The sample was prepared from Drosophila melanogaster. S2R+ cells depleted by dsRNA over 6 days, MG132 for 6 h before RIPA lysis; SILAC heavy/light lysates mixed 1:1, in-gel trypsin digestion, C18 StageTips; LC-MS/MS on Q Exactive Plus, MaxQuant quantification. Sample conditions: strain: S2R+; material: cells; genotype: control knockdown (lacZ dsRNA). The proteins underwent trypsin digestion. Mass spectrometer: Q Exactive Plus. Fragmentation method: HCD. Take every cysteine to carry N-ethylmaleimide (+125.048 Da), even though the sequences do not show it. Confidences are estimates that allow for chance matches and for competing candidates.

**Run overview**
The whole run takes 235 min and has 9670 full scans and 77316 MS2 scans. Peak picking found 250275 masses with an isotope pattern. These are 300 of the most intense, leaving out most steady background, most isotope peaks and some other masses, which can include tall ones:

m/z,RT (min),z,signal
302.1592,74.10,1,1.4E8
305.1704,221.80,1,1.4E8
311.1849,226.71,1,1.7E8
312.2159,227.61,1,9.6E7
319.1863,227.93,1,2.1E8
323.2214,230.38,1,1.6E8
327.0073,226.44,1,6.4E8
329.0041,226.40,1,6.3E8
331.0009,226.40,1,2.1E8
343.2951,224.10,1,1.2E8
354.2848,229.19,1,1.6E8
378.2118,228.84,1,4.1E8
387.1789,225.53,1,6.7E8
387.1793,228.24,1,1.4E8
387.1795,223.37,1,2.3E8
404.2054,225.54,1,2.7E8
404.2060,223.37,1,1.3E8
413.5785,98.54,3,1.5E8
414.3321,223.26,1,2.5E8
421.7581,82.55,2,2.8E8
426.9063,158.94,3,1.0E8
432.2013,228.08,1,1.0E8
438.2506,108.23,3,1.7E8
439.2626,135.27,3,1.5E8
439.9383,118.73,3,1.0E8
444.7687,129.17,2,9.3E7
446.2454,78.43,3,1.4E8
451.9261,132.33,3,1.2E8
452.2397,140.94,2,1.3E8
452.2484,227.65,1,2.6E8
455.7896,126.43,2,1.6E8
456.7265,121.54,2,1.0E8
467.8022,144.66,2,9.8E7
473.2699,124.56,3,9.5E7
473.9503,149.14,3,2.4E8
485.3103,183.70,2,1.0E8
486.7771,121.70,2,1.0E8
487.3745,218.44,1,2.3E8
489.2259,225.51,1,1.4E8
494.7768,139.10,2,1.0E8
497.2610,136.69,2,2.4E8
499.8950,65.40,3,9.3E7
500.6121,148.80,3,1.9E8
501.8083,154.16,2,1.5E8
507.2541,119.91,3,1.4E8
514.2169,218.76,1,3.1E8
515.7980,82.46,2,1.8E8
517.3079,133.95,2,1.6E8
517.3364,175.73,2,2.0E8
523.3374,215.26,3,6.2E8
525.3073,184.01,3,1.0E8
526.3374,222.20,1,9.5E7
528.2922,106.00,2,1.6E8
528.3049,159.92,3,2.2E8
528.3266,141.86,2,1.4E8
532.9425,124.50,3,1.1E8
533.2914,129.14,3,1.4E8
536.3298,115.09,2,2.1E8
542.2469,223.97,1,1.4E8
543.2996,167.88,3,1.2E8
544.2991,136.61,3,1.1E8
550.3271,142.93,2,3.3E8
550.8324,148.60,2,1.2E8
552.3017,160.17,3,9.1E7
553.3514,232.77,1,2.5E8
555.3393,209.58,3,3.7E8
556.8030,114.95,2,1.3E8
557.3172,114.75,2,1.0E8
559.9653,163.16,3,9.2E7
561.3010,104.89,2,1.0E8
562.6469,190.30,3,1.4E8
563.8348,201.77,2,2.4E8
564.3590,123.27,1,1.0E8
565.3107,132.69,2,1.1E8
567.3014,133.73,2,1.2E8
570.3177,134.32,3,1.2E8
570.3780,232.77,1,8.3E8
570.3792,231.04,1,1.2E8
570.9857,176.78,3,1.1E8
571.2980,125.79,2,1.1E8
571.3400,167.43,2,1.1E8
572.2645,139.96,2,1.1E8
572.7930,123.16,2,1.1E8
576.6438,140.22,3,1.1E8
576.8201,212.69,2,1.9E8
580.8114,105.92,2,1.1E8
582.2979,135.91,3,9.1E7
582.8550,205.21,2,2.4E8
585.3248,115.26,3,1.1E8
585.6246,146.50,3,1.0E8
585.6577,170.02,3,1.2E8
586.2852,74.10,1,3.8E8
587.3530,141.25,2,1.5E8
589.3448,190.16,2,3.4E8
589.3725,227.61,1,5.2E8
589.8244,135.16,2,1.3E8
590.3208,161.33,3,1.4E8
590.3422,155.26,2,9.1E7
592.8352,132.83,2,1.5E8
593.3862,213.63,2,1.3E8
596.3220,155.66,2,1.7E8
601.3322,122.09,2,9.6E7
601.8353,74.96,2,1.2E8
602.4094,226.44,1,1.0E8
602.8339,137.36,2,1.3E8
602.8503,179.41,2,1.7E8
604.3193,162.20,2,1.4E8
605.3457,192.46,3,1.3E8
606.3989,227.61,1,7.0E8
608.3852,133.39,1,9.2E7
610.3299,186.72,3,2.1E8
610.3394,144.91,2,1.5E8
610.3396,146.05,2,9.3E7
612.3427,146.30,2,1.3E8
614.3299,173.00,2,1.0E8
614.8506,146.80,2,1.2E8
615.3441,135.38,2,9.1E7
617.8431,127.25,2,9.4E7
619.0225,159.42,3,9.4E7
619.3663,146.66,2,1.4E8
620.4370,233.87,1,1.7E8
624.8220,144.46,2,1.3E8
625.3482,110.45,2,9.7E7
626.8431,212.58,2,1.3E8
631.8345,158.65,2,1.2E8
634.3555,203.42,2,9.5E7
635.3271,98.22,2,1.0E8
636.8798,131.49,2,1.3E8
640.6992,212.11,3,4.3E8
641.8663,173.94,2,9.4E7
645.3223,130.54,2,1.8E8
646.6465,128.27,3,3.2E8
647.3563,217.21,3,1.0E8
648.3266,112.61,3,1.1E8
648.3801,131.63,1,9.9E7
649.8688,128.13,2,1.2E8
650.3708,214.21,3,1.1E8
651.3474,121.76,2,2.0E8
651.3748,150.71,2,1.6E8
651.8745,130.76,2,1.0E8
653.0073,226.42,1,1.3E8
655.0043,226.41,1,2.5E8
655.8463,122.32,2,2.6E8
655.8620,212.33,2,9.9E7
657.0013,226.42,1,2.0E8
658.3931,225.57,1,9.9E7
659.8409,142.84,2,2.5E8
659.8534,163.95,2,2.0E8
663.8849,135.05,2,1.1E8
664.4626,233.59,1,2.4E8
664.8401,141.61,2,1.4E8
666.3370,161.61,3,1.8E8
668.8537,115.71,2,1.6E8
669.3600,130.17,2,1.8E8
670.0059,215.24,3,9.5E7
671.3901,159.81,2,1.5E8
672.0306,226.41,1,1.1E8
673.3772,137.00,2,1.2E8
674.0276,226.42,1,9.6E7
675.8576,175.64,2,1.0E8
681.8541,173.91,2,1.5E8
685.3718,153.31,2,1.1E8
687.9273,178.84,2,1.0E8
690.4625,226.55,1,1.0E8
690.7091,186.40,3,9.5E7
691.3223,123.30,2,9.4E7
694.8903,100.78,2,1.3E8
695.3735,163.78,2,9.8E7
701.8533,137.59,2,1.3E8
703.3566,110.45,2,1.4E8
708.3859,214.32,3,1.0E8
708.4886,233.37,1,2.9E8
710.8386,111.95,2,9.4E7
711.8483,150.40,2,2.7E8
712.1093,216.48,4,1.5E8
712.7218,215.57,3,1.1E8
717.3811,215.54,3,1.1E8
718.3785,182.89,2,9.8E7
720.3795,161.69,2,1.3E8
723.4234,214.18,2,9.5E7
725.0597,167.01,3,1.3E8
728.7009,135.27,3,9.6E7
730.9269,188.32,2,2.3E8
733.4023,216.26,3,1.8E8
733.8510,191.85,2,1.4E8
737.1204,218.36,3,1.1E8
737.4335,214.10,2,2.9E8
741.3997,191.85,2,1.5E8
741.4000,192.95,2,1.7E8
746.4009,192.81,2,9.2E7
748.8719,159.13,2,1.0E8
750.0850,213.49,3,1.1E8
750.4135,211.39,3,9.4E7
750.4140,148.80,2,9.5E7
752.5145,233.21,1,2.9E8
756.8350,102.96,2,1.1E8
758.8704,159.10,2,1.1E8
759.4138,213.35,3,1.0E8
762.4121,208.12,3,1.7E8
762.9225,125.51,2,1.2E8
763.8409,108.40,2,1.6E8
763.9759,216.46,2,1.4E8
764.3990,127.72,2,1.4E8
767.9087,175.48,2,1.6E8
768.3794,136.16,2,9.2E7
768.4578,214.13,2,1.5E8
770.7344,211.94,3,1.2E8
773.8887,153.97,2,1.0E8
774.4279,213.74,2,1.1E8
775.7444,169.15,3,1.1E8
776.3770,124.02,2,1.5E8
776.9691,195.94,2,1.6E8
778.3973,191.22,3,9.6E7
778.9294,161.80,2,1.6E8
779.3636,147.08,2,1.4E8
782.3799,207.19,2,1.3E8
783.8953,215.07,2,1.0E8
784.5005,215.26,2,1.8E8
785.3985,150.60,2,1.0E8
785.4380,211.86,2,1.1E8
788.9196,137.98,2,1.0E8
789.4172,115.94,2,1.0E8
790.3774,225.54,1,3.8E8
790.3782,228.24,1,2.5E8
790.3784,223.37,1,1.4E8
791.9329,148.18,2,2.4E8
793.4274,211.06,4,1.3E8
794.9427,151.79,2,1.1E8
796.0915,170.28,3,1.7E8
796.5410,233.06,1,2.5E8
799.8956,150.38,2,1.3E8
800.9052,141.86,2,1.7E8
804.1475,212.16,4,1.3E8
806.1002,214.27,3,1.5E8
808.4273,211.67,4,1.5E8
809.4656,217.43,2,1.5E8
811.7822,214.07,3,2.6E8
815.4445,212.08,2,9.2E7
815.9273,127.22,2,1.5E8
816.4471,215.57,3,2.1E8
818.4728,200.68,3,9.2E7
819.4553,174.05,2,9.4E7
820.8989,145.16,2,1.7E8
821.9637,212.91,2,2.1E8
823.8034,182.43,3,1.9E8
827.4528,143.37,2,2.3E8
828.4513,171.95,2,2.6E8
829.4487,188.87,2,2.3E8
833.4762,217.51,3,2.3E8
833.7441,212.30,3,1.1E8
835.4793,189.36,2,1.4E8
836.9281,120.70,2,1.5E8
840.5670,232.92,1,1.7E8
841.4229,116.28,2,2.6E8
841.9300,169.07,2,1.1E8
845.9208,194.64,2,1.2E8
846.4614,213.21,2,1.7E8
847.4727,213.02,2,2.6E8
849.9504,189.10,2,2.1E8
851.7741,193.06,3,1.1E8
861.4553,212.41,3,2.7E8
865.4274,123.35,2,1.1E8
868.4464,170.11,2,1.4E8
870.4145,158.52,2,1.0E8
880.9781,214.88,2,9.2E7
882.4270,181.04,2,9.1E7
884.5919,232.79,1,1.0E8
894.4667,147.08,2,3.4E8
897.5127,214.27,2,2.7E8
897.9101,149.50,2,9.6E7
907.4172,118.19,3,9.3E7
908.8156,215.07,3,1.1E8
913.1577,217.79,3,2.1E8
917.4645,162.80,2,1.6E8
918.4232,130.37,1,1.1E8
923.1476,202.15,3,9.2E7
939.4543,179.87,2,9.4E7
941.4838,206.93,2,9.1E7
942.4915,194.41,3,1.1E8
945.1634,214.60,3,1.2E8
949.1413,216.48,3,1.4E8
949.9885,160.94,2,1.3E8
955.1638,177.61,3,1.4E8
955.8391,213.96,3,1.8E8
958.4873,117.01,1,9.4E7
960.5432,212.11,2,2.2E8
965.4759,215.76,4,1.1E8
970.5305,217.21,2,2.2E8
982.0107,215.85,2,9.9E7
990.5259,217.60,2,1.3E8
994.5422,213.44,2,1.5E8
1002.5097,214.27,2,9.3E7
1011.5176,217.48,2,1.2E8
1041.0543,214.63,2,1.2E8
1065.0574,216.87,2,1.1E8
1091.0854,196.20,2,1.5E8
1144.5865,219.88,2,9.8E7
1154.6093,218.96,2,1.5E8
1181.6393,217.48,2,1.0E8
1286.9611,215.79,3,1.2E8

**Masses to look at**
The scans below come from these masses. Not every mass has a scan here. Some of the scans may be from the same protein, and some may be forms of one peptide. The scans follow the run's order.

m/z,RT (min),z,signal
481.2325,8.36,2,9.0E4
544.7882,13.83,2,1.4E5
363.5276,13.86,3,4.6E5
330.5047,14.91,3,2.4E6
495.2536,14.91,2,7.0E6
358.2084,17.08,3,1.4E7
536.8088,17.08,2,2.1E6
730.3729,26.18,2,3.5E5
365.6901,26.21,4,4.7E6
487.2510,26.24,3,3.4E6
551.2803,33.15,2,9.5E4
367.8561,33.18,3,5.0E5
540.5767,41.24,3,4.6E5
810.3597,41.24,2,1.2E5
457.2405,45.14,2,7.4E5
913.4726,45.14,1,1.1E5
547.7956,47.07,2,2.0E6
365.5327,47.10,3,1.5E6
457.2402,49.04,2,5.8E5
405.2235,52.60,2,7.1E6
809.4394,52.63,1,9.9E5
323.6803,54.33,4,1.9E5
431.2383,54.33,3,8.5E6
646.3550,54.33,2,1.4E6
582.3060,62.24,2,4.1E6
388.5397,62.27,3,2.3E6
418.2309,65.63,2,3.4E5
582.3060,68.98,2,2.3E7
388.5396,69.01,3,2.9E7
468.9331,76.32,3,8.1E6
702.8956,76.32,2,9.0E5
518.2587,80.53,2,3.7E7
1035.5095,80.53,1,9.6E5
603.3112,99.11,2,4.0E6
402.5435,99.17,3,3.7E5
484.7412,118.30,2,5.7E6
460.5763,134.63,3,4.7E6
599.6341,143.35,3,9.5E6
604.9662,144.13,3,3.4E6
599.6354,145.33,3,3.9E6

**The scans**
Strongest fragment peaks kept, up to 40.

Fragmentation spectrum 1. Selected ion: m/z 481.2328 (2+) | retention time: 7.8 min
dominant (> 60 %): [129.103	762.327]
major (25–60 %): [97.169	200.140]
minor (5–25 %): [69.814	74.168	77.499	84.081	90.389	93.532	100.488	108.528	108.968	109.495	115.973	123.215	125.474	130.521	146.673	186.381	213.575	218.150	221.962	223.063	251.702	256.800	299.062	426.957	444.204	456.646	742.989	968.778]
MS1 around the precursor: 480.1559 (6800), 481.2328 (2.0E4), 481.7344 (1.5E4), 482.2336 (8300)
Peptide: unknown

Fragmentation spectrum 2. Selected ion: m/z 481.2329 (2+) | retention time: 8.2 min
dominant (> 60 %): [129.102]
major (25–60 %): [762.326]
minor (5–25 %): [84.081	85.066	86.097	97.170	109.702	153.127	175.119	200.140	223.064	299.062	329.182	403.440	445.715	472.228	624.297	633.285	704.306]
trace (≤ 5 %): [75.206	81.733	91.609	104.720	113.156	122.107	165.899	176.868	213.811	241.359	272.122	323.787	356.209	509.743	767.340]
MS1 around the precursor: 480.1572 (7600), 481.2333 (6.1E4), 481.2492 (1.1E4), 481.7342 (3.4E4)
Peptide: AKEEEAER (moderate)
Labelled peaks: y1 175.12 | y5 633.29 | y6 762.33 | y7 2+ 445.72 | b2 200.14 | b3 329.18 | precursor-H2O 2+ 472.23 | immonium K-NH3 84.08

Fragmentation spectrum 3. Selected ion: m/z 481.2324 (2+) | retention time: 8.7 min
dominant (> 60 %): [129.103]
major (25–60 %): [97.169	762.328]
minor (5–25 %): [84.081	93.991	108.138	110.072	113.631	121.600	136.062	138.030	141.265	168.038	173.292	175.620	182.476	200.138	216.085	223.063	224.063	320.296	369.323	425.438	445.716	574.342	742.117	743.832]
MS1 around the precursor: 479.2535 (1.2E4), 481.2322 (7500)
Peptide: AKEEEAER (weak)
Labelled peaks: y6 762.33 | y7 2+ 445.72 | b2 200.14 | immonium K-NH3 84.08

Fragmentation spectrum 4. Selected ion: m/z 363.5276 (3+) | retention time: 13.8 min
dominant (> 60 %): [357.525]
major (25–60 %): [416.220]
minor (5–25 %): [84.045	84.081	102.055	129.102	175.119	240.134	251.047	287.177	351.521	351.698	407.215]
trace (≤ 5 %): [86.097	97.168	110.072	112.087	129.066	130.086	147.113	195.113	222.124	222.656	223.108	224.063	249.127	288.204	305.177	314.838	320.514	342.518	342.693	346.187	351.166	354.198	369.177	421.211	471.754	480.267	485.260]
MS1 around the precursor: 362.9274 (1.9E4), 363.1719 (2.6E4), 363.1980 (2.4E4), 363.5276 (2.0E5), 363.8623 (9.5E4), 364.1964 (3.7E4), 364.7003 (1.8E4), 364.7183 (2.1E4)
Peptide: EKEEERLR (very strong)
Labelled peaks: y1 175.12 | y2 288.20 | y3 2+ 222.66 | y4 2+ 287.18 | y5 2+ 351.70 | y6 2+ 416.22 | y7 2+ 480.27 | y7 3+ 320.51 | y5-H2O 2+ 342.69 | y6-H2O 2+ 407.22 | y7-NH3 2+ 471.75 | b2-H2O 240.13 | b3-H2O 369.18 | a1 102.06 | precursor-H2O 3+ 357.53 | immonium E-H2O 84.05 | immonium K-NH3 84.08 | immonium L/I 86.10 | immonium R-NH3 112.09

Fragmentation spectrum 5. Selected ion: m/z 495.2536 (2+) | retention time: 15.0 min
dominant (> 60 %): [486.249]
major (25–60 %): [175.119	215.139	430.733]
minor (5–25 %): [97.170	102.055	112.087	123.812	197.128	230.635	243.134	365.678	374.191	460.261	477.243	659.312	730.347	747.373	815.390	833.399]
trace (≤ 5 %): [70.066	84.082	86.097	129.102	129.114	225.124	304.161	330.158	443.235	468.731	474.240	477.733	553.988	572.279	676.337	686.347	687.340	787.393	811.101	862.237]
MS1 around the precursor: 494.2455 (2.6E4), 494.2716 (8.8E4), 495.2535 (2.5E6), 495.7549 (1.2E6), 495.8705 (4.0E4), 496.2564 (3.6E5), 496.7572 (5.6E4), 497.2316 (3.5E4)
Peptide: ELASERER (very strong)
Labelled peaks: y1 175.12 | y2 304.16 | y3 460.26 | y5 676.34 | y6 747.37 | y6 2+ 374.19 | y7 2+ 430.73 | b2 243.13 | b6 686.35 | b7 815.39 | y3-NH3 443.24 | y4-NH3 572.28 | y5-NH3 659.31 | y5-NH3 2+ 330.16 | y6-NH3 730.35 | y6-NH3 2+ 365.68 | b2-H2O 225.12 | a1 102.06 | a2 215.14 | a7 787.39 | precursor-H2O 2+ 486.25 | immonium L/I 86.10 | immonium R-NH3 112.09 | immonium R 129.11

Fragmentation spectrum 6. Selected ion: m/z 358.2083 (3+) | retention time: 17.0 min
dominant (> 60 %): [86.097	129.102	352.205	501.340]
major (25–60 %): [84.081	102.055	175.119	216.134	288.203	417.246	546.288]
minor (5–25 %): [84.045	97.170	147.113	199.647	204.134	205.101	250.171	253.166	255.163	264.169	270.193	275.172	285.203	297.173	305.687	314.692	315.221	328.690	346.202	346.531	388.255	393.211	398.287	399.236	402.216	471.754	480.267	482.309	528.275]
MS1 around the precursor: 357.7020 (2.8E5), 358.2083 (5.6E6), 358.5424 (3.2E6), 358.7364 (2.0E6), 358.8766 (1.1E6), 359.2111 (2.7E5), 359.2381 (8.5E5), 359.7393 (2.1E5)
Peptide: LRKEEEIR (very strong)
Labelled peaks: y1 175.12 | y2 288.20 | y3 417.25 | y4 546.29 | y6 2+ 402.22 | y7 2+ 480.27 | b2 270.19 | b3 398.29 | b3 2+ 199.65 | b4 2+ 264.17 | b5 2+ 328.69 | b6 2+ 393.21 | y3-H2O 399.24 | y4-H2O 528.28 | y7-NH3 2+ 471.75 | b2-NH3 253.17 | b4-H2O 2+ 255.16 | precursor-H2O 3+ 352.21 | int RK 285.20 | immonium E-H2O 84.05 | immonium K-NH3 84.08 | immonium L/I 86.10 | immonium E 102.06

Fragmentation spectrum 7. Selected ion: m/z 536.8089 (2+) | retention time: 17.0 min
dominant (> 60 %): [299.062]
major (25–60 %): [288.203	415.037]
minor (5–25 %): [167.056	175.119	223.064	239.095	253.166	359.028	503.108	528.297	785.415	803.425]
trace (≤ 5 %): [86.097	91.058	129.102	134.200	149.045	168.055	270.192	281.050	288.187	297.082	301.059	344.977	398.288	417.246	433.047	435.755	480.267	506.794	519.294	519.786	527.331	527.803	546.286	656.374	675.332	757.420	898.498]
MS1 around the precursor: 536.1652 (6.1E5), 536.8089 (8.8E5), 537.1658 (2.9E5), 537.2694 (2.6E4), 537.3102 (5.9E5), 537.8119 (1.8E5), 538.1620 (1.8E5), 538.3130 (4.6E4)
Same neutral mass as scan 6, in a different charge state and at about the same time. Recurring here: that scan's b2, b3, y1, y2, y3, y4 and y7 2+.
Peptide: LRKEEEIR (very strong)
Labelled peaks: y1 175.12 | y2 288.20 | y3 417.25 | y4 546.29 | y5 675.33 | y6 803.43 | y7 2+ 480.27 | b2 270.19 | b3 398.29 | b4 527.33 | b5 656.37 | b6 785.42 | b7 898.50 | b2-NH3 253.17 | a6 757.42 | precursor-H2O 2+ 527.80 | precursor-NH3 2+ 528.30 | immonium L/I 86.10

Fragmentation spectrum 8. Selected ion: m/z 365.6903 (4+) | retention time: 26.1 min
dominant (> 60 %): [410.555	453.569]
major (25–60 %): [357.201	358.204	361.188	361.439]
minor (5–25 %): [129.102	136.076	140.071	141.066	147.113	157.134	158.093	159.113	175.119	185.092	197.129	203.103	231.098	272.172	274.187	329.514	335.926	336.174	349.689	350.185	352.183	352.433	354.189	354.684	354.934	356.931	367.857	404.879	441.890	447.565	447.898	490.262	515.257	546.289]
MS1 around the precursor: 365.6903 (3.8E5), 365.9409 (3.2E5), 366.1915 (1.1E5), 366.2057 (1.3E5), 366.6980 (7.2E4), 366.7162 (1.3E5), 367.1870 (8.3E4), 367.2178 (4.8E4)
Peptide: TEKDRDTWRPR (very strong)
Labelled peaks: y1 175.12 | y2 272.17 | y5 2+ 358.20 | y7 3+ 329.51 | y8 3+ 367.86 | y9 3+ 410.56 | y10 3+ 453.57 | b2 231.10 | y1-NH3 158.09 | y5-NH3 2+ 349.69 | a2 203.10 | precursor-H2O 4+ 361.19 | int KDRD 515.26 | precursor-H2O 4+ isotope 361.44

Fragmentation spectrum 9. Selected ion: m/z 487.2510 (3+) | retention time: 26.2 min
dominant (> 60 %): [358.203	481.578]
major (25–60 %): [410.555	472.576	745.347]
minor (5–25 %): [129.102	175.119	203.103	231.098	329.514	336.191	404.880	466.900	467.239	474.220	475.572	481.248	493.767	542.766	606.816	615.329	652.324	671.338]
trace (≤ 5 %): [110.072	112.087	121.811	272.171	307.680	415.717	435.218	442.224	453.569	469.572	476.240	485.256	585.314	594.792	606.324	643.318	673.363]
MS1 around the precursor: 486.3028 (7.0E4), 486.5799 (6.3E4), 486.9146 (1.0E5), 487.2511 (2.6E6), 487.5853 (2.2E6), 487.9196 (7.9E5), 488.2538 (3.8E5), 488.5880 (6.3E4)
Same neutral mass as scan 8, in a different charge state and at about the same time. The peaks in common include scan 8's b2, y1, y2, y5 2+, y9 3+ and y10 3+.
Peptide: TEKDRDTWRPR (very strong)
Labelled peaks: y1 175.12 | y2 272.17 | y4 2+ 307.68 | y5 2+ 358.20 | y6 2+ 415.72 | y7 2+ 493.77 | y9 2+ 615.33 | y9 3+ 410.56 | y10 3+ 453.57 | b2 231.10 | b4 474.22 | b6 745.35 | b9 2+ 594.79 | b10 2+ 643.32 | y7-NH3 2+ 485.26 | y8-NH3 2+ 542.77 | y9-H2O 2+ 606.32 | y9-NH3 2+ 606.82 | y10-NH3 2+ 671.34 | a2 203.10 | precursor-H2O 3+ 481.25 | precursor-NH3 3+ 481.58 | immonium R-NH3 112.09

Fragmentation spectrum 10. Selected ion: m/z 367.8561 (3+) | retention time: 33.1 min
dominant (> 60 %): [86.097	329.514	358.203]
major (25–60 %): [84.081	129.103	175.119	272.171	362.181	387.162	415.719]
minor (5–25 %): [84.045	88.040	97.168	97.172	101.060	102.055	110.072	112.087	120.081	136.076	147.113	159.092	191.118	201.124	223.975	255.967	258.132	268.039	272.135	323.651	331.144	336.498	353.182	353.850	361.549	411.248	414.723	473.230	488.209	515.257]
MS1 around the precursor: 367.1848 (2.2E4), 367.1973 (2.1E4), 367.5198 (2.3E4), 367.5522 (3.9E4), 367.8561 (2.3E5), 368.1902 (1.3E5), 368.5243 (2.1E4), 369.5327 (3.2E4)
Compared with scan 9, the neutral mass is about 358.18 Da lighter. Shared peaks include that scan's y1, y2, y5 2+ and y6 2+. Shifted by that mass: that scan's b6 to 387.16 (b3 here).
Peptide: DRDTWRPR (very strong)
Labelled peaks: y1 175.12 | y2 272.17 | y5 2+ 358.20 | y6 2+ 415.72 | y7 3+ 329.51 | b2 272.14 | b3 387.16 | b4 488.21 | y3-NH3 411.25 | a1 88.04 | precursor-NH3 3+ 362.18 | immonium R-NH3 112.09 | immonium W 159.09

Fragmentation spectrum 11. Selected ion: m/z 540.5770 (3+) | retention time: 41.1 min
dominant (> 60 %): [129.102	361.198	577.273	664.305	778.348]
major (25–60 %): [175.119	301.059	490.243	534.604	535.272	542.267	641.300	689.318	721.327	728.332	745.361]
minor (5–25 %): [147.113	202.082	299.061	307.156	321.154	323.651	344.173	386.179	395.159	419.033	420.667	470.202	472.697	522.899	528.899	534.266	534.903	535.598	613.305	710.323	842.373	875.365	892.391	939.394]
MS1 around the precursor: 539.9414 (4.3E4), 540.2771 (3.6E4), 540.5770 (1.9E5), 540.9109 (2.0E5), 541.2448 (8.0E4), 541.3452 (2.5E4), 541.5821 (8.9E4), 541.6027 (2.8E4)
Peptide: GGDRPSASNGGSSEWR (very strong)
Labelled peaks: y1 175.12 | y2 361.20 | y3 490.24 | y4 577.27 | y5 664.31 | y6 721.33 | y7 778.35 | y8 892.39 | b4 386.18 | b7 641.30 | b7 2+ 321.15 | b8 728.33 | b9 842.37 | y2-NH3 344.17 | y5-H2O 2+ 323.65 | y8-NH3 875.37 | b8-H2O 710.32 | b11-NH3 939.39 | b11-NH3 2+ 470.20 | a3 202.08 | a7 613.31 | precursor-NH3 3+ 534.90

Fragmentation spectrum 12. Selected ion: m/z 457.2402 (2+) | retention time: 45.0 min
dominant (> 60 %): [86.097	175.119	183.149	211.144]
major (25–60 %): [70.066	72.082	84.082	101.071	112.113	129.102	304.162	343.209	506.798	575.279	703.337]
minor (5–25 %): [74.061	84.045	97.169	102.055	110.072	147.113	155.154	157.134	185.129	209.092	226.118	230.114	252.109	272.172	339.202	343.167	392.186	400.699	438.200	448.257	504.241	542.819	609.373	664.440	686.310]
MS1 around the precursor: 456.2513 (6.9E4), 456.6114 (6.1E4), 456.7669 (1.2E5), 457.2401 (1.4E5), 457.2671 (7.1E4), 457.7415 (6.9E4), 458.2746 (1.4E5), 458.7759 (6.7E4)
Peptide: (+26)-LAQAAEER (strong)
Labelled peaks: y1 175.12 | y2 304.16 | y4 504.24 | y5 575.28 | y6 703.34 | b2 211.14 | b3 339.20 | y6-NH3 686.31 | y6-H2O 2+ 343.17 | a1 112.11 | a2 183.15 | immonium E-H2O 84.05 | immonium L/I 86.10 | immonium Q 101.07 | immonium E 102.06

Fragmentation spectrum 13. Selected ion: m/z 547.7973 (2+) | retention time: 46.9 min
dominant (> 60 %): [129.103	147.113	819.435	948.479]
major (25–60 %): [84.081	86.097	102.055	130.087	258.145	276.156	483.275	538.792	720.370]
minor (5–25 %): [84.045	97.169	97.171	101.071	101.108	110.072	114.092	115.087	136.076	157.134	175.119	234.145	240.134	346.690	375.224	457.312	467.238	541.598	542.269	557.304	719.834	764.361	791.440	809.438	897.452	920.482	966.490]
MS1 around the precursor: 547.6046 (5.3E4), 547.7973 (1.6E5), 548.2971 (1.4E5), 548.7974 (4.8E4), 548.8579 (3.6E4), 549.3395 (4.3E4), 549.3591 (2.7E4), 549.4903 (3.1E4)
Peptide: ERASLYVEK (very strong)
Labelled peaks: y1 147.11 | y2 276.16 | y3 375.22 | y7 809.44 | y8 2+ 483.28 | b5 557.30 | b6 720.37 | b7 819.44 | b8 948.48 | y1-H2O 129.10 | y1-NH3 130.09 | y2-H2O 258.15 | a1 102.06 | a7 791.44 | a8 920.48 | precursor-H2O 2+ 538.79 | immonium E-H2O 84.05 | immonium K-NH3 84.08 | immonium L/I 86.10 | immonium K 101.11 | immonium Y 136.08

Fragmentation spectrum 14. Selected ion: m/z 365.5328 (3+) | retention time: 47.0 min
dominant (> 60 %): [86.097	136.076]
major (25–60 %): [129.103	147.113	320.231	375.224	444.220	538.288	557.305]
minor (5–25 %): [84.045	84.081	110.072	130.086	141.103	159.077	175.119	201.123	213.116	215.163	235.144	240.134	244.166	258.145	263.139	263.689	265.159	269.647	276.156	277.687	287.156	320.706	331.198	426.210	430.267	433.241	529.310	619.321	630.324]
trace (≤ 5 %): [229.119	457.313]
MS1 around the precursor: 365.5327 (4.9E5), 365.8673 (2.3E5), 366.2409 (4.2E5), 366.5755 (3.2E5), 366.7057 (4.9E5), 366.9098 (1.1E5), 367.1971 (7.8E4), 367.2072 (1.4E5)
Same neutral mass as scan 13, at another charge and at about the same time. The peaks in common include that scan's b5, y1, y2 and y3.
Peptide: ERASLYVEK (very strong)
Labelled peaks: y1 147.11 | y2 276.16 | y3 375.22 | y4 538.29 | y4 2+ 269.65 | b4 444.22 | b5 557.31 | y1-H2O 129.10 | y1-NH3 130.09 | y2-H2O 258.15 | b4-H2O 426.21 | a5 529.31 | int AS 159.08 | int SL 201.12 | int VE 229.12 | int YV-CO 235.14 | int YV 263.14 | immonium E-H2O 84.05 | immonium K-NH3 84.08 | immonium L/I 86.10 | immonium Y 136.08

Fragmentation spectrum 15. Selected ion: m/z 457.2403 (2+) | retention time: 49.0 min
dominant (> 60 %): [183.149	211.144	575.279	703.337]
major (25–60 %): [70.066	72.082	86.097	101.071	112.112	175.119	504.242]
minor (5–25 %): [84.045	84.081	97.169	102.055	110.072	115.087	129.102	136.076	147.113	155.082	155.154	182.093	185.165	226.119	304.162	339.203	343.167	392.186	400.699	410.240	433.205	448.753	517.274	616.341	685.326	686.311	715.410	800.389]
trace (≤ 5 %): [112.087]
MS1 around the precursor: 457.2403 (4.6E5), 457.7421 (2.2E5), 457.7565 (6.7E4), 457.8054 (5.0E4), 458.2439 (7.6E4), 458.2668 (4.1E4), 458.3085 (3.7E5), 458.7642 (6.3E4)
Peptide: unknown

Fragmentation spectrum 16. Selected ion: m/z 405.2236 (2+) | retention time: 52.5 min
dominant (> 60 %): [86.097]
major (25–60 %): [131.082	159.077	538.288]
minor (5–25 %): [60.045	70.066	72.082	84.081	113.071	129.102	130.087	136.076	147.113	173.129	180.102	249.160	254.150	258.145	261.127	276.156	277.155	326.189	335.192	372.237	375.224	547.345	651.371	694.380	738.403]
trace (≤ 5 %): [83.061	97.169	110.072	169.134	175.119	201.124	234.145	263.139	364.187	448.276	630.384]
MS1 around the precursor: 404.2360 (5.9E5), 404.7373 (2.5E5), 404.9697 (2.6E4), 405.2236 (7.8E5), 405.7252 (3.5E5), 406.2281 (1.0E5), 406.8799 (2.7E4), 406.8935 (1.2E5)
Relative to scan 14, the neutral mass is about 285.14 Da lighter. The peaks in common include that scan's y1, y2, y3 and y4. Shifted by that mass: scan 14's b4 to 159.08 (b2 here).
Peptide: ASLYVEK (very strong)
Labelled peaks: y1 147.11 | y2 276.16 | y3 375.22 | y4 538.29 | y5 651.37 | y5 2+ 326.19 | y6 738.40 | b2 159.08 | y1-H2O 129.10 | y1-NH3 130.09 | y2-H2O 258.15 | b3-H2O 254.15 | a2 131.08 | int SL-CO 173.13 | int SL 201.12 | int LY-CO 249.16 | int YV 263.14 | int LY 277.16 | int SLY 364.19 | immonium S 60.05 | immonium V 72.08 | immonium K-NH3 84.08 | immonium L/I 86.10 | immonium Y 136.08

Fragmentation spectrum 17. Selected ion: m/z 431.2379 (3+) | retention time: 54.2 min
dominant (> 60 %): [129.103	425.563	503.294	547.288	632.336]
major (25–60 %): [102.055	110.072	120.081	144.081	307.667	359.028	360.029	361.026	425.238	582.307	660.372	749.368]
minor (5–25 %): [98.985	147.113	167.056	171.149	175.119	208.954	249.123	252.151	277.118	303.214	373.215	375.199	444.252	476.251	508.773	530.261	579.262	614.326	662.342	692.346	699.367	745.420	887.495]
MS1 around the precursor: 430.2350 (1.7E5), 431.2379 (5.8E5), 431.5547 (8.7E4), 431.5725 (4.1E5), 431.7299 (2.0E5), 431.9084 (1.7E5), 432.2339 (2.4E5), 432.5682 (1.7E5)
Peptide: KFEAALEAERK (very strong)
Labelled peaks: y1 147.11 | y2 303.21 | y4 503.29 | y4 2+ 252.15 | y5 632.34 | y6 745.42 | y6 2+ 373.22 | y8 887.50 | y8 2+ 444.25 | y9 2+ 508.77 | y10 2+ 582.31 | b4 476.25 | b5 547.29 | b6 660.37 | y1-H2O 129.10 | y5-H2O 614.33 | y5-H2O 2+ 307.67 | b5-NH3 530.26 | precursor-H2O 3+ 425.24 | precursor-NH3 3+ 425.56 | int FE-CO 249.12 | int FE 277.12 | immonium E 102.06 | immonium F 120.08

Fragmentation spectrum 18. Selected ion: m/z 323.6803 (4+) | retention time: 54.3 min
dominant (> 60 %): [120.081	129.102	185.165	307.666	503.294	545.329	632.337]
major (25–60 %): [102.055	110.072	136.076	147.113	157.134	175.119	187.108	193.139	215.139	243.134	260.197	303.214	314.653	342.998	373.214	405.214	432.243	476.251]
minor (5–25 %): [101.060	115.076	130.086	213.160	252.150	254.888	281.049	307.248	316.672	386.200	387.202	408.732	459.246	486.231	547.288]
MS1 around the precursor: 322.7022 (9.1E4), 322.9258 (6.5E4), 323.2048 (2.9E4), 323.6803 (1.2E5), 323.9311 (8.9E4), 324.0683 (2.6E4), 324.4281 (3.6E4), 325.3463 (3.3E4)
The same neutral mass as scan 17, at another charge and at about the same time. The peaks in common include scan 17's b4, b5, y1, y2, y4, y4 2+, y5 and y6 2+.
Peptide: KFEAALEAERK (very strong)
Labelled peaks: y1 147.11 | y2 303.21 | y4 503.29 | y4 2+ 252.15 | y5 632.34 | y5 2+ 316.67 | y6 2+ 373.21 | y7 2+ 408.73 | y9 4+ 254.89 | b3 405.21 | b4 476.25 | b5 547.29 | y1-H2O 129.10 | y1-NH3 130.09 | y5-H2O 2+ 307.67 | b3-H2O 387.20 | int LE-CO 215.14 | int LE 243.13 | int EAER 486.23 | immonium E 102.06 | immonium F 120.08

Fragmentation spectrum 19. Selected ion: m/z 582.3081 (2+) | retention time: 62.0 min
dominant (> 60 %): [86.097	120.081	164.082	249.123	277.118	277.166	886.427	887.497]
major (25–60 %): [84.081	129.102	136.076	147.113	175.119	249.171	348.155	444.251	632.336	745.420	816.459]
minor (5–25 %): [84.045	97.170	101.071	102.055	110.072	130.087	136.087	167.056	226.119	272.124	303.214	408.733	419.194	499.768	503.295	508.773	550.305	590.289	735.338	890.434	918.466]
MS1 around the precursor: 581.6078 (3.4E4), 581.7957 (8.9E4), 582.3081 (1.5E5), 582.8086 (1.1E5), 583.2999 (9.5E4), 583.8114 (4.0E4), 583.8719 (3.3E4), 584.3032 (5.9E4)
Compared with scan 17, the neutral mass is about 128.09 Da lighter. Shared peaks include that scan's y1, y2, y4, y5, y6, y8, y8 2+ and y9 2+. Shifted by that mass: scan 17's b4 to 348.16 (b3 here), b5 to 419.19 (b4 here).
Peptide: FEAALEAERK (very strong)
Labelled peaks: y1 147.11 | y2 303.21 | y4 503.30 | y5 632.34 | y6 745.42 | y7 816.46 | y7 2+ 408.73 | y8 887.50 | y8 2+ 444.25 | y9 2+ 508.77 | b2 277.12 | b3 348.16 | b4 419.19 | y1-H2O 129.10 | y1-NH3 130.09 | y9-H2O 2+ 499.77 | a2 249.12 | int EAA 272.12 | immonium E-H2O 84.05 | immonium K-NH3 84.08 | immonium L/I 86.10 | immonium E 102.06 | immonium F 120.08

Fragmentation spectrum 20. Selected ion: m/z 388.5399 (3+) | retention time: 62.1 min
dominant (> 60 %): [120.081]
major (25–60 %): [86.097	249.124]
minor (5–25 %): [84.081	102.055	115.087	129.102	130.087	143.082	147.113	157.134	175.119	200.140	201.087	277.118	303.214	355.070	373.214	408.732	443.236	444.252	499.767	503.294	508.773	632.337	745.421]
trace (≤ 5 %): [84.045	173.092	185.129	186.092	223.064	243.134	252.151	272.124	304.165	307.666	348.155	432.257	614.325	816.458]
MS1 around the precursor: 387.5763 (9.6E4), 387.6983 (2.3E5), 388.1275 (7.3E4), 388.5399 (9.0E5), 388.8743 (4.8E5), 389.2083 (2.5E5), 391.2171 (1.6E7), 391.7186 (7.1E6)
Same neutral mass as scan 19, in a different charge state and at about the same time. Shared peaks include that scan's y2, y4, y5, y6, y7, y7 2+, y8 2+ and y9 2+.
Peptide: FEAALEAERK (very strong)
Labelled peaks: y1 147.11 | y2 303.21 | y3 432.26 | y4 503.29 | y4 2+ 252.15 | y5 632.34 | y6 745.42 | y6 2+ 373.21 | y7 816.46 | y7 2+ 408.73 | y8 2+ 444.25 | y9 2+ 508.77 | b2 277.12 | b3 348.16 | y1-H2O 129.10 | y1-NH3 130.09 | y5-H2O 614.33 | y5-H2O 2+ 307.67 | y9-H2O 2+ 499.77 | a2 249.12 | int AA-CO 115.09 | int AA 143.08 | int AL-CO 157.13 | int EA-CO 173.09 | int AL 185.13 | int EA 201.09 | int LE 243.13 | int EAA 272.12 | immonium E-H2O 84.05 | immonium K-NH3 84.08 | immonium L/I 86.10 | immonium E 102.06 | immonium F 120.08

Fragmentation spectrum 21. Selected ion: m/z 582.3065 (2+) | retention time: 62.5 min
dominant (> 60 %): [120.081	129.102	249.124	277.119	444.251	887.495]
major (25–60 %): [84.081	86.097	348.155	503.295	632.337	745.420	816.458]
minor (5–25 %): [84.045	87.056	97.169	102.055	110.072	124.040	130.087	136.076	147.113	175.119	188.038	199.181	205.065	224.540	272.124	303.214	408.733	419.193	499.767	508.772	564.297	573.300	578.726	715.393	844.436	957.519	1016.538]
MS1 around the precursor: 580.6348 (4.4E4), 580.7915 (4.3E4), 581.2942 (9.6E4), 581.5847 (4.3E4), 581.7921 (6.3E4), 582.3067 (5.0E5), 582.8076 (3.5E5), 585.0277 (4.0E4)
The same neutral mass as scan 20, in a different charge state and at about the same time. Shared peaks include that scan's y2, y4, y5, y6, y7, y7 2+, y8 2+ and y9 2+.
Peptide: FEAALEAERK (very strong)
Labelled peaks: y1 147.11 | y2 303.21 | y4 503.30 | y5 632.34 | y6 745.42 | y7 816.46 | y7 2+ 408.73 | y8 887.50 | y8 2+ 444.25 | y9 1016.54 | y9 2+ 508.77 | b2 277.12 | b3 348.16 | b4 419.19 | y1-H2O 129.10 | y1-NH3 130.09 | y9-H2O 2+ 499.77 | a2 249.12 | precursor-H2O 2+ 573.30 | int EAA 272.12 | immonium E-H2O 84.05 | immonium K-NH3 84.08 | immonium L/I 86.10 | immonium E 102.06 | immonium F 120.08

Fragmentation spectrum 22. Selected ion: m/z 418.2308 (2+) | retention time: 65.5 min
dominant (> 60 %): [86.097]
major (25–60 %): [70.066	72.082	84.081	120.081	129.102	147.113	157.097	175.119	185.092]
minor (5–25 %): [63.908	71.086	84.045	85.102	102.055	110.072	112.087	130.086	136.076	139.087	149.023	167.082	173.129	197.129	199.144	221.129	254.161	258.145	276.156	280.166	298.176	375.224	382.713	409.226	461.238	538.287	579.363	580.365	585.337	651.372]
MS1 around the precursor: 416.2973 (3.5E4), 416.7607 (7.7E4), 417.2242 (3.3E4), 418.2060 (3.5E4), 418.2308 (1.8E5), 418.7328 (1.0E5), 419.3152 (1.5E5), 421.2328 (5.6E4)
Against scan 16, this peptide measures about 26.01 Da heavier. Shared peaks include scan 16's y1, y2, y3, y4 and y5. Moved by the same mass: scan 16's b2 to 185.09.
Peptide: (+26)-ASLYVEK (moderate)
Labelled peaks: y1 147.11 | y2 276.16 | y3 375.22 | y4 538.29 | y5 651.37 | b2 185.09 | b3 298.18 | b4 461.24 | y1-H2O 129.10 | y1-NH3 130.09 | y2-H2O 258.15 | b2-H2O 167.08 | b3-H2O 280.17 | a1 70.07 | a2 157.10 | precursor-H2O 2+ 409.23 | immonium V 72.08 | immonium E-H2O 84.05 | immonium K-NH3 84.08 | immonium L/I 86.10 | immonium E 102.06 | immonium Y 136.08

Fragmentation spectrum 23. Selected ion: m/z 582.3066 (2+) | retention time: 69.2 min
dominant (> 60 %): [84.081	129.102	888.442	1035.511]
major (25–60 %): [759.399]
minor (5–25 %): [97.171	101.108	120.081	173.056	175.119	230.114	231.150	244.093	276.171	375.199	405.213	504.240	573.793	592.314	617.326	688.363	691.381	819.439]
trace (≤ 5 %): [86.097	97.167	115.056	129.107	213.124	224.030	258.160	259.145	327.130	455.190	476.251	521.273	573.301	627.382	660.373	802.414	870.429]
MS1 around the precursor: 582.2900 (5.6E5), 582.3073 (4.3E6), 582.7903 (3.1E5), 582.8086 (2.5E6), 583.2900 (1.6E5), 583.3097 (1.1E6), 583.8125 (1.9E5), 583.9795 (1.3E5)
Against scan 17, the neutral mass is about 128.09 Da lighter. Shared peaks include that scan's b4 and b6. Moved by the same mass: scan 17's y2 to 175.12 (y1 here), y4 to 375.20 (y3 here), y5 to 504.24 (y4 here), y6 to 617.33 (y5 here), y8 to 759.40 (y7 here).
Peptide: KFEAALEAER (very strong)
Labelled peaks: y1 175.12 | y3 375.20 | y4 504.24 | y5 617.33 | y6 688.36 | y7 759.40 | y8 888.44 | y9 1035.51 | b2 276.17 | b3 405.21 | b4 476.25 | b6 660.37 | y8-H2O 870.43 | b2-H2O 258.16 | b2-NH3 259.15 | a1 101.11 | precursor-H2O 2+ 573.30 | precursor-NH3 2+ 573.79 | immonium K-NH3 84.08 | immonium L/I 86.10 | immonium F 120.08
Apparently also in the isolation window: DGATQVANM(ox)IK/2 at m/z 582.29, with b2 173.06 | b3 244.09 | y4 521.27 | y5 592.31 | y6 691.38 | y7 819.44

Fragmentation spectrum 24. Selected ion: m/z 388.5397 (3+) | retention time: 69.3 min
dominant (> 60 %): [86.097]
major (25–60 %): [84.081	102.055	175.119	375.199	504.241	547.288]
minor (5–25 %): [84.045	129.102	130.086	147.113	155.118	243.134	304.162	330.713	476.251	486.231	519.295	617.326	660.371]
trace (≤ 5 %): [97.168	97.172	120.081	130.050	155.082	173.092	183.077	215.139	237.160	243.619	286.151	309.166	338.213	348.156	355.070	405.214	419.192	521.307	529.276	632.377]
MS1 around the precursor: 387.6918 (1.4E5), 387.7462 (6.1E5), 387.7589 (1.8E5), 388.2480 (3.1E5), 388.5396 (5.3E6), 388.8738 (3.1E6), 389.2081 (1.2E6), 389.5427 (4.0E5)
Same neutral mass as scan 23, at another charge and at about the same time. Recurring here: that scan's b3, b4, b6, y1, y3, y4 and y5.
Peptide: KFEAALEAER (very strong)
Labelled peaks: y1 175.12 | y2 304.16 | y3 375.20 | y4 504.24 | y5 617.33 | y5 2+ 309.17 | b3 405.21 | b4 476.25 | b5 547.29 | b6 660.37 | y2-H2O 286.15 | y4-H2O 486.23 | y4-H2O 2+ 243.62 | b5-H2O 529.28 | a5 519.30 | a6 632.38 | int LE-CO 215.14 | int LE 243.13 | int FEA 348.16 | int FEAA 419.19 | immonium E-H2O 84.05 | immonium K-NH3 84.08 | immonium L/I 86.10 | immonium E 102.06 | immonium F 120.08

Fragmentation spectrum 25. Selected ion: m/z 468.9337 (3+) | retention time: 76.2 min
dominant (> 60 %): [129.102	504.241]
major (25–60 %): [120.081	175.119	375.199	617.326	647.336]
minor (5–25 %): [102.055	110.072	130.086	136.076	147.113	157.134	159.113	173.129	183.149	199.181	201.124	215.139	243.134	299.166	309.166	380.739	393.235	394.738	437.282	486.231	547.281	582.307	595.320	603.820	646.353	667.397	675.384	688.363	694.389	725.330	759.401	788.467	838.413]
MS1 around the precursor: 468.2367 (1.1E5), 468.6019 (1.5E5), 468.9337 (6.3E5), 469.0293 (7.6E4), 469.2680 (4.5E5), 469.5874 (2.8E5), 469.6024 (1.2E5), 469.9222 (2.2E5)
Compared with scan 23, this peptide measures about 241.18 Da heavier. Recurring here: scan 23's y1, y3, y4, y5, y6 and y7.
Peptide: LKKFEAALEAER (very strong)
Labelled peaks: y1 175.12 | y3 375.20 | y4 504.24 | y5 617.33 | y5 2+ 309.17 | y6 688.36 | y7 759.40 | y10 2+ 582.31 | y11 2+ 646.35 | b7 788.47 | b7 2+ 394.74 | y4-H2O 486.23 | int LE-CO 215.14 | int LE 243.13 | immonium E 102.06 | immonium F 120.08

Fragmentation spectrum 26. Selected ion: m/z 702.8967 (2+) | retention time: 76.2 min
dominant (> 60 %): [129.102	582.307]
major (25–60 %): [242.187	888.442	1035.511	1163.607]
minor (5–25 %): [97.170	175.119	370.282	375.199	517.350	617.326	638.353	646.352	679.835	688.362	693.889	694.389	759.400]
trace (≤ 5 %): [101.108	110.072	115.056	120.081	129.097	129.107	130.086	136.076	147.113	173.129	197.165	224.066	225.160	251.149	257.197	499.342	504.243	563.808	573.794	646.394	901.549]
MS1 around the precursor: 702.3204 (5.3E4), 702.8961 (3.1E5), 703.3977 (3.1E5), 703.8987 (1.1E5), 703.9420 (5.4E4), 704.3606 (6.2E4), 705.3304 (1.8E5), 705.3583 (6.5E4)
Same neutral mass as scan 25, at another charge and at about the same time. The peaks in common include that scan's y1, y3, y4, y5, y6, y7, y10 2+ and y11 2+.
Peptide: LKKFEAALEAER (very strong)
Labelled peaks: y1 175.12 | y3 375.20 | y4 504.24 | y5 617.33 | y6 688.36 | y7 759.40 | y8 888.44 | y9 1035.51 | y10 1163.61 | y10 2+ 582.31 | y11 2+ 646.35 | b2 242.19 | b3 370.28 | b4 517.35 | b5 646.39 | b8 901.55 | y10-NH3 2+ 573.79 | b2-NH3 225.16 | b4-H2O 499.34 | precursor-H2O 2+ 693.89 | precursor-NH3 2+ 694.39 | int KK 257.20 | immonium K 101.11 | immonium F 120.08

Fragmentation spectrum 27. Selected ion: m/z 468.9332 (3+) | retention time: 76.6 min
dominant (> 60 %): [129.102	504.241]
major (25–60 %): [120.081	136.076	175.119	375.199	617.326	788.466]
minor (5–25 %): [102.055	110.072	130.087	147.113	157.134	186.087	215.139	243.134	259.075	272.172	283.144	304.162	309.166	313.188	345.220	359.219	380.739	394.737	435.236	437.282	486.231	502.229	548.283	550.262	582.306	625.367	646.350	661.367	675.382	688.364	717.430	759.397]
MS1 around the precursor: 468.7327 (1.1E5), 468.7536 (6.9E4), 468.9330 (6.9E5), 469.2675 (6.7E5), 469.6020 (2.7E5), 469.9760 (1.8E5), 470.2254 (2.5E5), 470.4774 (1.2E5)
The same neutral mass as scan 26, in a different charge state and at about the same time. Recurring here: scan 26's y1, y3, y4, y5, y6, y7, y10 2+ and y11 2+.
Peptide: LKKFEAALEAER (very strong)
Labelled peaks: y1 175.12 | y2 304.16 | y3 375.20 | y4 504.24 | y5 617.33 | y5 2+ 309.17 | y6 688.36 | y7 759.40 | y10 2+ 582.31 | y11 2+ 646.35 | b6 717.43 | b6 2+ 359.22 | b7 788.47 | b7 2+ 394.74 | y4-H2O 486.23 | int LE-CO 215.14 | int LE 243.13 | immonium E 102.06 | immonium F 120.08

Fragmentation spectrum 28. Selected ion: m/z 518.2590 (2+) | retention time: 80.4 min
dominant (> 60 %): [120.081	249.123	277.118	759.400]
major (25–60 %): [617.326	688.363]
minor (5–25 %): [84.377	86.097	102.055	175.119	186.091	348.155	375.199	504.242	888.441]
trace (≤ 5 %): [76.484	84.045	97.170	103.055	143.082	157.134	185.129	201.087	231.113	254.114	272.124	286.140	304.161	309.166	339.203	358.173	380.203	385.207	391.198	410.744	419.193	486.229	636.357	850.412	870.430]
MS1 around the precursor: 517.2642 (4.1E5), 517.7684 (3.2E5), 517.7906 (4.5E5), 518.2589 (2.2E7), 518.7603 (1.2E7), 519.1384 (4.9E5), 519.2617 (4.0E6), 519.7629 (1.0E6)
Against scan 24, this peptide measures about 128.09 Da lighter. The peaks in common include scan 24's y1, y2, y3, y4, y5 and y5 2+. Shifted by that mass: scan 24's b3 to 277.12 (b2 here), b4 to 348.16 (b3 here), b5 to 419.19 (b4 here).
Peptide: FEAALEAER (very strong)
Labelled peaks: y1 175.12 | y2 304.16 | y3 375.20 | y4 504.24 | y5 617.33 | y5 2+ 309.17 | y6 688.36 | y7 759.40 | y7 2+ 380.20 | y8 888.44 | b2 277.12 | b3 348.16 | b4 419.19 | y3-NH3 358.17 | y4-H2O 486.23 | y8-H2O 870.43 | a2 249.12 | a4 391.20 | int AA 143.08 | int AL-CO 157.13 | int AL 185.13 | int EA 201.09 | int EAA-H2O 254.11 | int EAA 272.12 | int EAAL 385.21 | immonium E-H2O 84.05 | immonium L/I 86.10 | immonium E 102.06 | immonium F 120.08

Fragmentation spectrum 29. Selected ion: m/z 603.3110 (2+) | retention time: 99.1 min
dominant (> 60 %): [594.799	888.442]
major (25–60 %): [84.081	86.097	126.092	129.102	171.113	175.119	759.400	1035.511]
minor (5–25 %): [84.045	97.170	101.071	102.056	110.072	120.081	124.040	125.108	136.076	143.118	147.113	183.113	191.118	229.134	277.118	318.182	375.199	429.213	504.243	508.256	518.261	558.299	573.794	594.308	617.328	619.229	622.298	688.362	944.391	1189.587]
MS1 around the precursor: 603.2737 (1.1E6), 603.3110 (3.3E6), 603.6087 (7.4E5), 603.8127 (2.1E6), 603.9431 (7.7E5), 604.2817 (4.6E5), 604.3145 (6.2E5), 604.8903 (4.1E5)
Compared with scan 23, this peptide measures about 42.01 Da heavier. Recurring here: scan 23's y1, y3, y4, y5, y6, y7, y8 and y9. Moved by the same mass: that scan's b2 to 318.18, b4 to 518.26.
Peptide: (ac)-KFEAALEAER (strong)
Labelled peaks: y1 175.12 | y3 375.20 | y4 504.24 | y5 617.33 | y6 688.36 | y7 759.40 | y8 888.44 | y9 1035.51 | b1 171.11 | b2 318.18 | b4 518.26 | b3-H2O 429.21 | a1 143.12 | precursor-H2O 2+ 594.31 | precursor-NH3 2+ 594.80 | int FE 277.12 | immonium E-H2O 84.05 | immonium K-NH3 84.08 | immonium L/I 86.10 | immonium E 102.06 | immonium F 120.08

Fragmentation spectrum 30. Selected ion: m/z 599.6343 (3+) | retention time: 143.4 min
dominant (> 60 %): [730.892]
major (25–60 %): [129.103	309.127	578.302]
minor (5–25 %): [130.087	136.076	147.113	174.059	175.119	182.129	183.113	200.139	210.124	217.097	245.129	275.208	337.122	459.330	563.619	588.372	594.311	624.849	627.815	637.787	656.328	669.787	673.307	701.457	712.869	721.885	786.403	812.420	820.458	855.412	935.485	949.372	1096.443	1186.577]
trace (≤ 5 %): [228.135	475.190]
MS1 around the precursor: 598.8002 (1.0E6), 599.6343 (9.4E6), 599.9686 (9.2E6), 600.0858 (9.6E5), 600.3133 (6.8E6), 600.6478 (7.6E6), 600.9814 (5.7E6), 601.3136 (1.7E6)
Peptide: (ac)-MYPDRDEFLEALKK (strong)
Labelled peaks: y1 147.11 | y2 275.21 | y4 459.33 | y5 588.37 | y6 701.46 | y10 2+ 624.85 | y12 2+ 730.89 | y13 2+ 812.42 | b1 174.06 | b2 337.12 | b7 949.37 | b7 2+ 475.19 | b8 1096.44 | b10 2+ 669.79 | y1-H2O 129.10 | y1-NH3 130.09 | y12-H2O 2+ 721.89 | a2 309.13 | immonium Y 136.08

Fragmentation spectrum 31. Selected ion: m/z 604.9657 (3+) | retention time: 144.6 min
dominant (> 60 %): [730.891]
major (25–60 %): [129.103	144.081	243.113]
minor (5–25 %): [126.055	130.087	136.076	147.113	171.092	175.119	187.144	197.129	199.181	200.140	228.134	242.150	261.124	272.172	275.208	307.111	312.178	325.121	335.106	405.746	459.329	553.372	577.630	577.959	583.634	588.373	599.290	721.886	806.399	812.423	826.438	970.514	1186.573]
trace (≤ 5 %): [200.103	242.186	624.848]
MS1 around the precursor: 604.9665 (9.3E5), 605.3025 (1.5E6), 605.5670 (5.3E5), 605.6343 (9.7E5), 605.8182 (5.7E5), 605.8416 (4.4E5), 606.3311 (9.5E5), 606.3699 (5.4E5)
Against scan 30, the neutral mass is about 15.99 Da heavier. Recurring here: that scan's y1, y2, y4, y5, y10 2+, y12 2+ and y13 2+.
Peptide: (ac)-M(ox)YPDRDEFLEALKK (strong)
Labelled peaks: y1 147.11 | y2 275.21 | y4 459.33 | y5 588.37 | y10 2+ 624.85 | y12 2+ 730.89 | y13 2+ 812.42 | y1-H2O 129.10 | y1-NH3 130.09 | y12-H2O 2+ 721.89 | b2-H2O 335.11 | a2 325.12 | precursor-CH4SO 3+ 583.63 | precursor-NH3 3+ 599.29 | int LK 242.19 | int YP 261.12 | immonium Y 136.08

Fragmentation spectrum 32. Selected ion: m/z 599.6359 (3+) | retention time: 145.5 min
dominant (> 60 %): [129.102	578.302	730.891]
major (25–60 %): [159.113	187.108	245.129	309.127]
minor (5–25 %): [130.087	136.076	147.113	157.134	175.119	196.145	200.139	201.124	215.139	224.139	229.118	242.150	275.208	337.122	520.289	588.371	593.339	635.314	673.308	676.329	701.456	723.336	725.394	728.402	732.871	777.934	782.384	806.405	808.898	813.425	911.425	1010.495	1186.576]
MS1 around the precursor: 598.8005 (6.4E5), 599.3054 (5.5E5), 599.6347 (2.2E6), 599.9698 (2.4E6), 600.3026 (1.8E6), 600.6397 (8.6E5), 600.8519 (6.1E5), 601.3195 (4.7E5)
Peptide: (+26)-M(ox)YPDRDEFLEALKK (very weak)
Labelled peaks: y1 147.11 | y2 275.21 | y5 588.37 | y6 701.46 | y12 2+ 730.89 | b2 337.12 | y1-H2O 129.10 | y1-NH3 130.09 | a2 309.13 | precursor-CH4SO 3+ 578.30 | immonium Y 136.08

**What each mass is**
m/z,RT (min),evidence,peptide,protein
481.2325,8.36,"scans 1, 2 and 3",AKEEEAER (uncertain),"eIF3a, if the peptide is right"
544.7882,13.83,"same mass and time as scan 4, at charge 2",EKEEERLR,eIF3a
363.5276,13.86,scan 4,EKEEERLR,eIF3a
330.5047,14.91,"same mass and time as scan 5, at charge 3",ELASERER,eIF3a
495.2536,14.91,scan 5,ELASERER,eIF3a
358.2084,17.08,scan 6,LRKEEEIR,eIF3a
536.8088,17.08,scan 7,LRKEEEIR,eIF3a
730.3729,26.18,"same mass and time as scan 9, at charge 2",TEKDRDTWRPR,eIF3a
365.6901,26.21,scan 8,TEKDRDTWRPR,eIF3a
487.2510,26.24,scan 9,TEKDRDTWRPR,eIF3a
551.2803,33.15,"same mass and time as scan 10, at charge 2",DRDTWRPR,eIF3a
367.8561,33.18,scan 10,DRDTWRPR,eIF3a
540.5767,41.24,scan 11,GGDRPSASNGGSSEWR,eIF3a
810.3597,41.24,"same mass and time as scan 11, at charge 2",GGDRPSASNGGSSEWR,eIF3a
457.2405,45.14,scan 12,(+26)-LAQAAEER,eIF3a
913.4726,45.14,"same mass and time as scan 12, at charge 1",(+26)-LAQAAEER,eIF3a
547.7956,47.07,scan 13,ERASLYVEK,eIF3a
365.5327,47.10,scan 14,ERASLYVEK,eIF3a
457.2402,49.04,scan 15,no label,-
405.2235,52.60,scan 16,ASLYVEK,eIF3a
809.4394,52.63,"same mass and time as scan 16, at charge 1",ASLYVEK,eIF3a
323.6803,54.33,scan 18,KFEAALEAERK,eIF3a
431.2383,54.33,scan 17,KFEAALEAERK,eIF3a
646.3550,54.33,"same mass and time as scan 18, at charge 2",KFEAALEAERK,eIF3a
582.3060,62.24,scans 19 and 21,FEAALEAERK,eIF3a
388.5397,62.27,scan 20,FEAALEAERK,eIF3a
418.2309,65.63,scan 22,(+26)-ASLYVEK (uncertain),"eIF3a, if the peptide is right"
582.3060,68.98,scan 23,KFEAALEAER,eIF3a
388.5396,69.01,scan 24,KFEAALEAER,eIF3a
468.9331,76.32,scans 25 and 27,LKKFEAALEAER,eIF3a
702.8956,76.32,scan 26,LKKFEAALEAER,eIF3a
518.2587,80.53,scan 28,FEAALEAER,eIF3a
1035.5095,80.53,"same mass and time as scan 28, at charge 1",FEAALEAER,eIF3a
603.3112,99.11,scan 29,(ac)-KFEAALEAER,eIF3a
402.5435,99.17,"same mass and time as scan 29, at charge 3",(ac)-KFEAALEAER,eIF3a
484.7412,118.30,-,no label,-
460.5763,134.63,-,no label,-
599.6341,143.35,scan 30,(ac)-MYPDRDEFLEALKK,eIF3a
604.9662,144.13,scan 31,(ac)-M(ox)YPDRDEFLEALKK,eIF3a
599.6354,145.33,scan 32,(+26)-M(ox)YPDRDEFLEALKK (only a guess),"eIF3a, if the peptide is right"

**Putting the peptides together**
- Scans 4, 5, 6, 7, 8, 9, 10, 11, 12, 13, 14, 16, 17, 18, 19, 20, 21, 23, 24, 25, 26, 27, 28, 29, 30 and 31: 15 peptides of Eukaryotic translation initiation factor 3 subunit A (eIF3a, Q9VN25). These scans cover residues 756-791, 812-833 and 878-912 of its 1140 residues. Scans 2, 3, 22 and 32 may belong here too.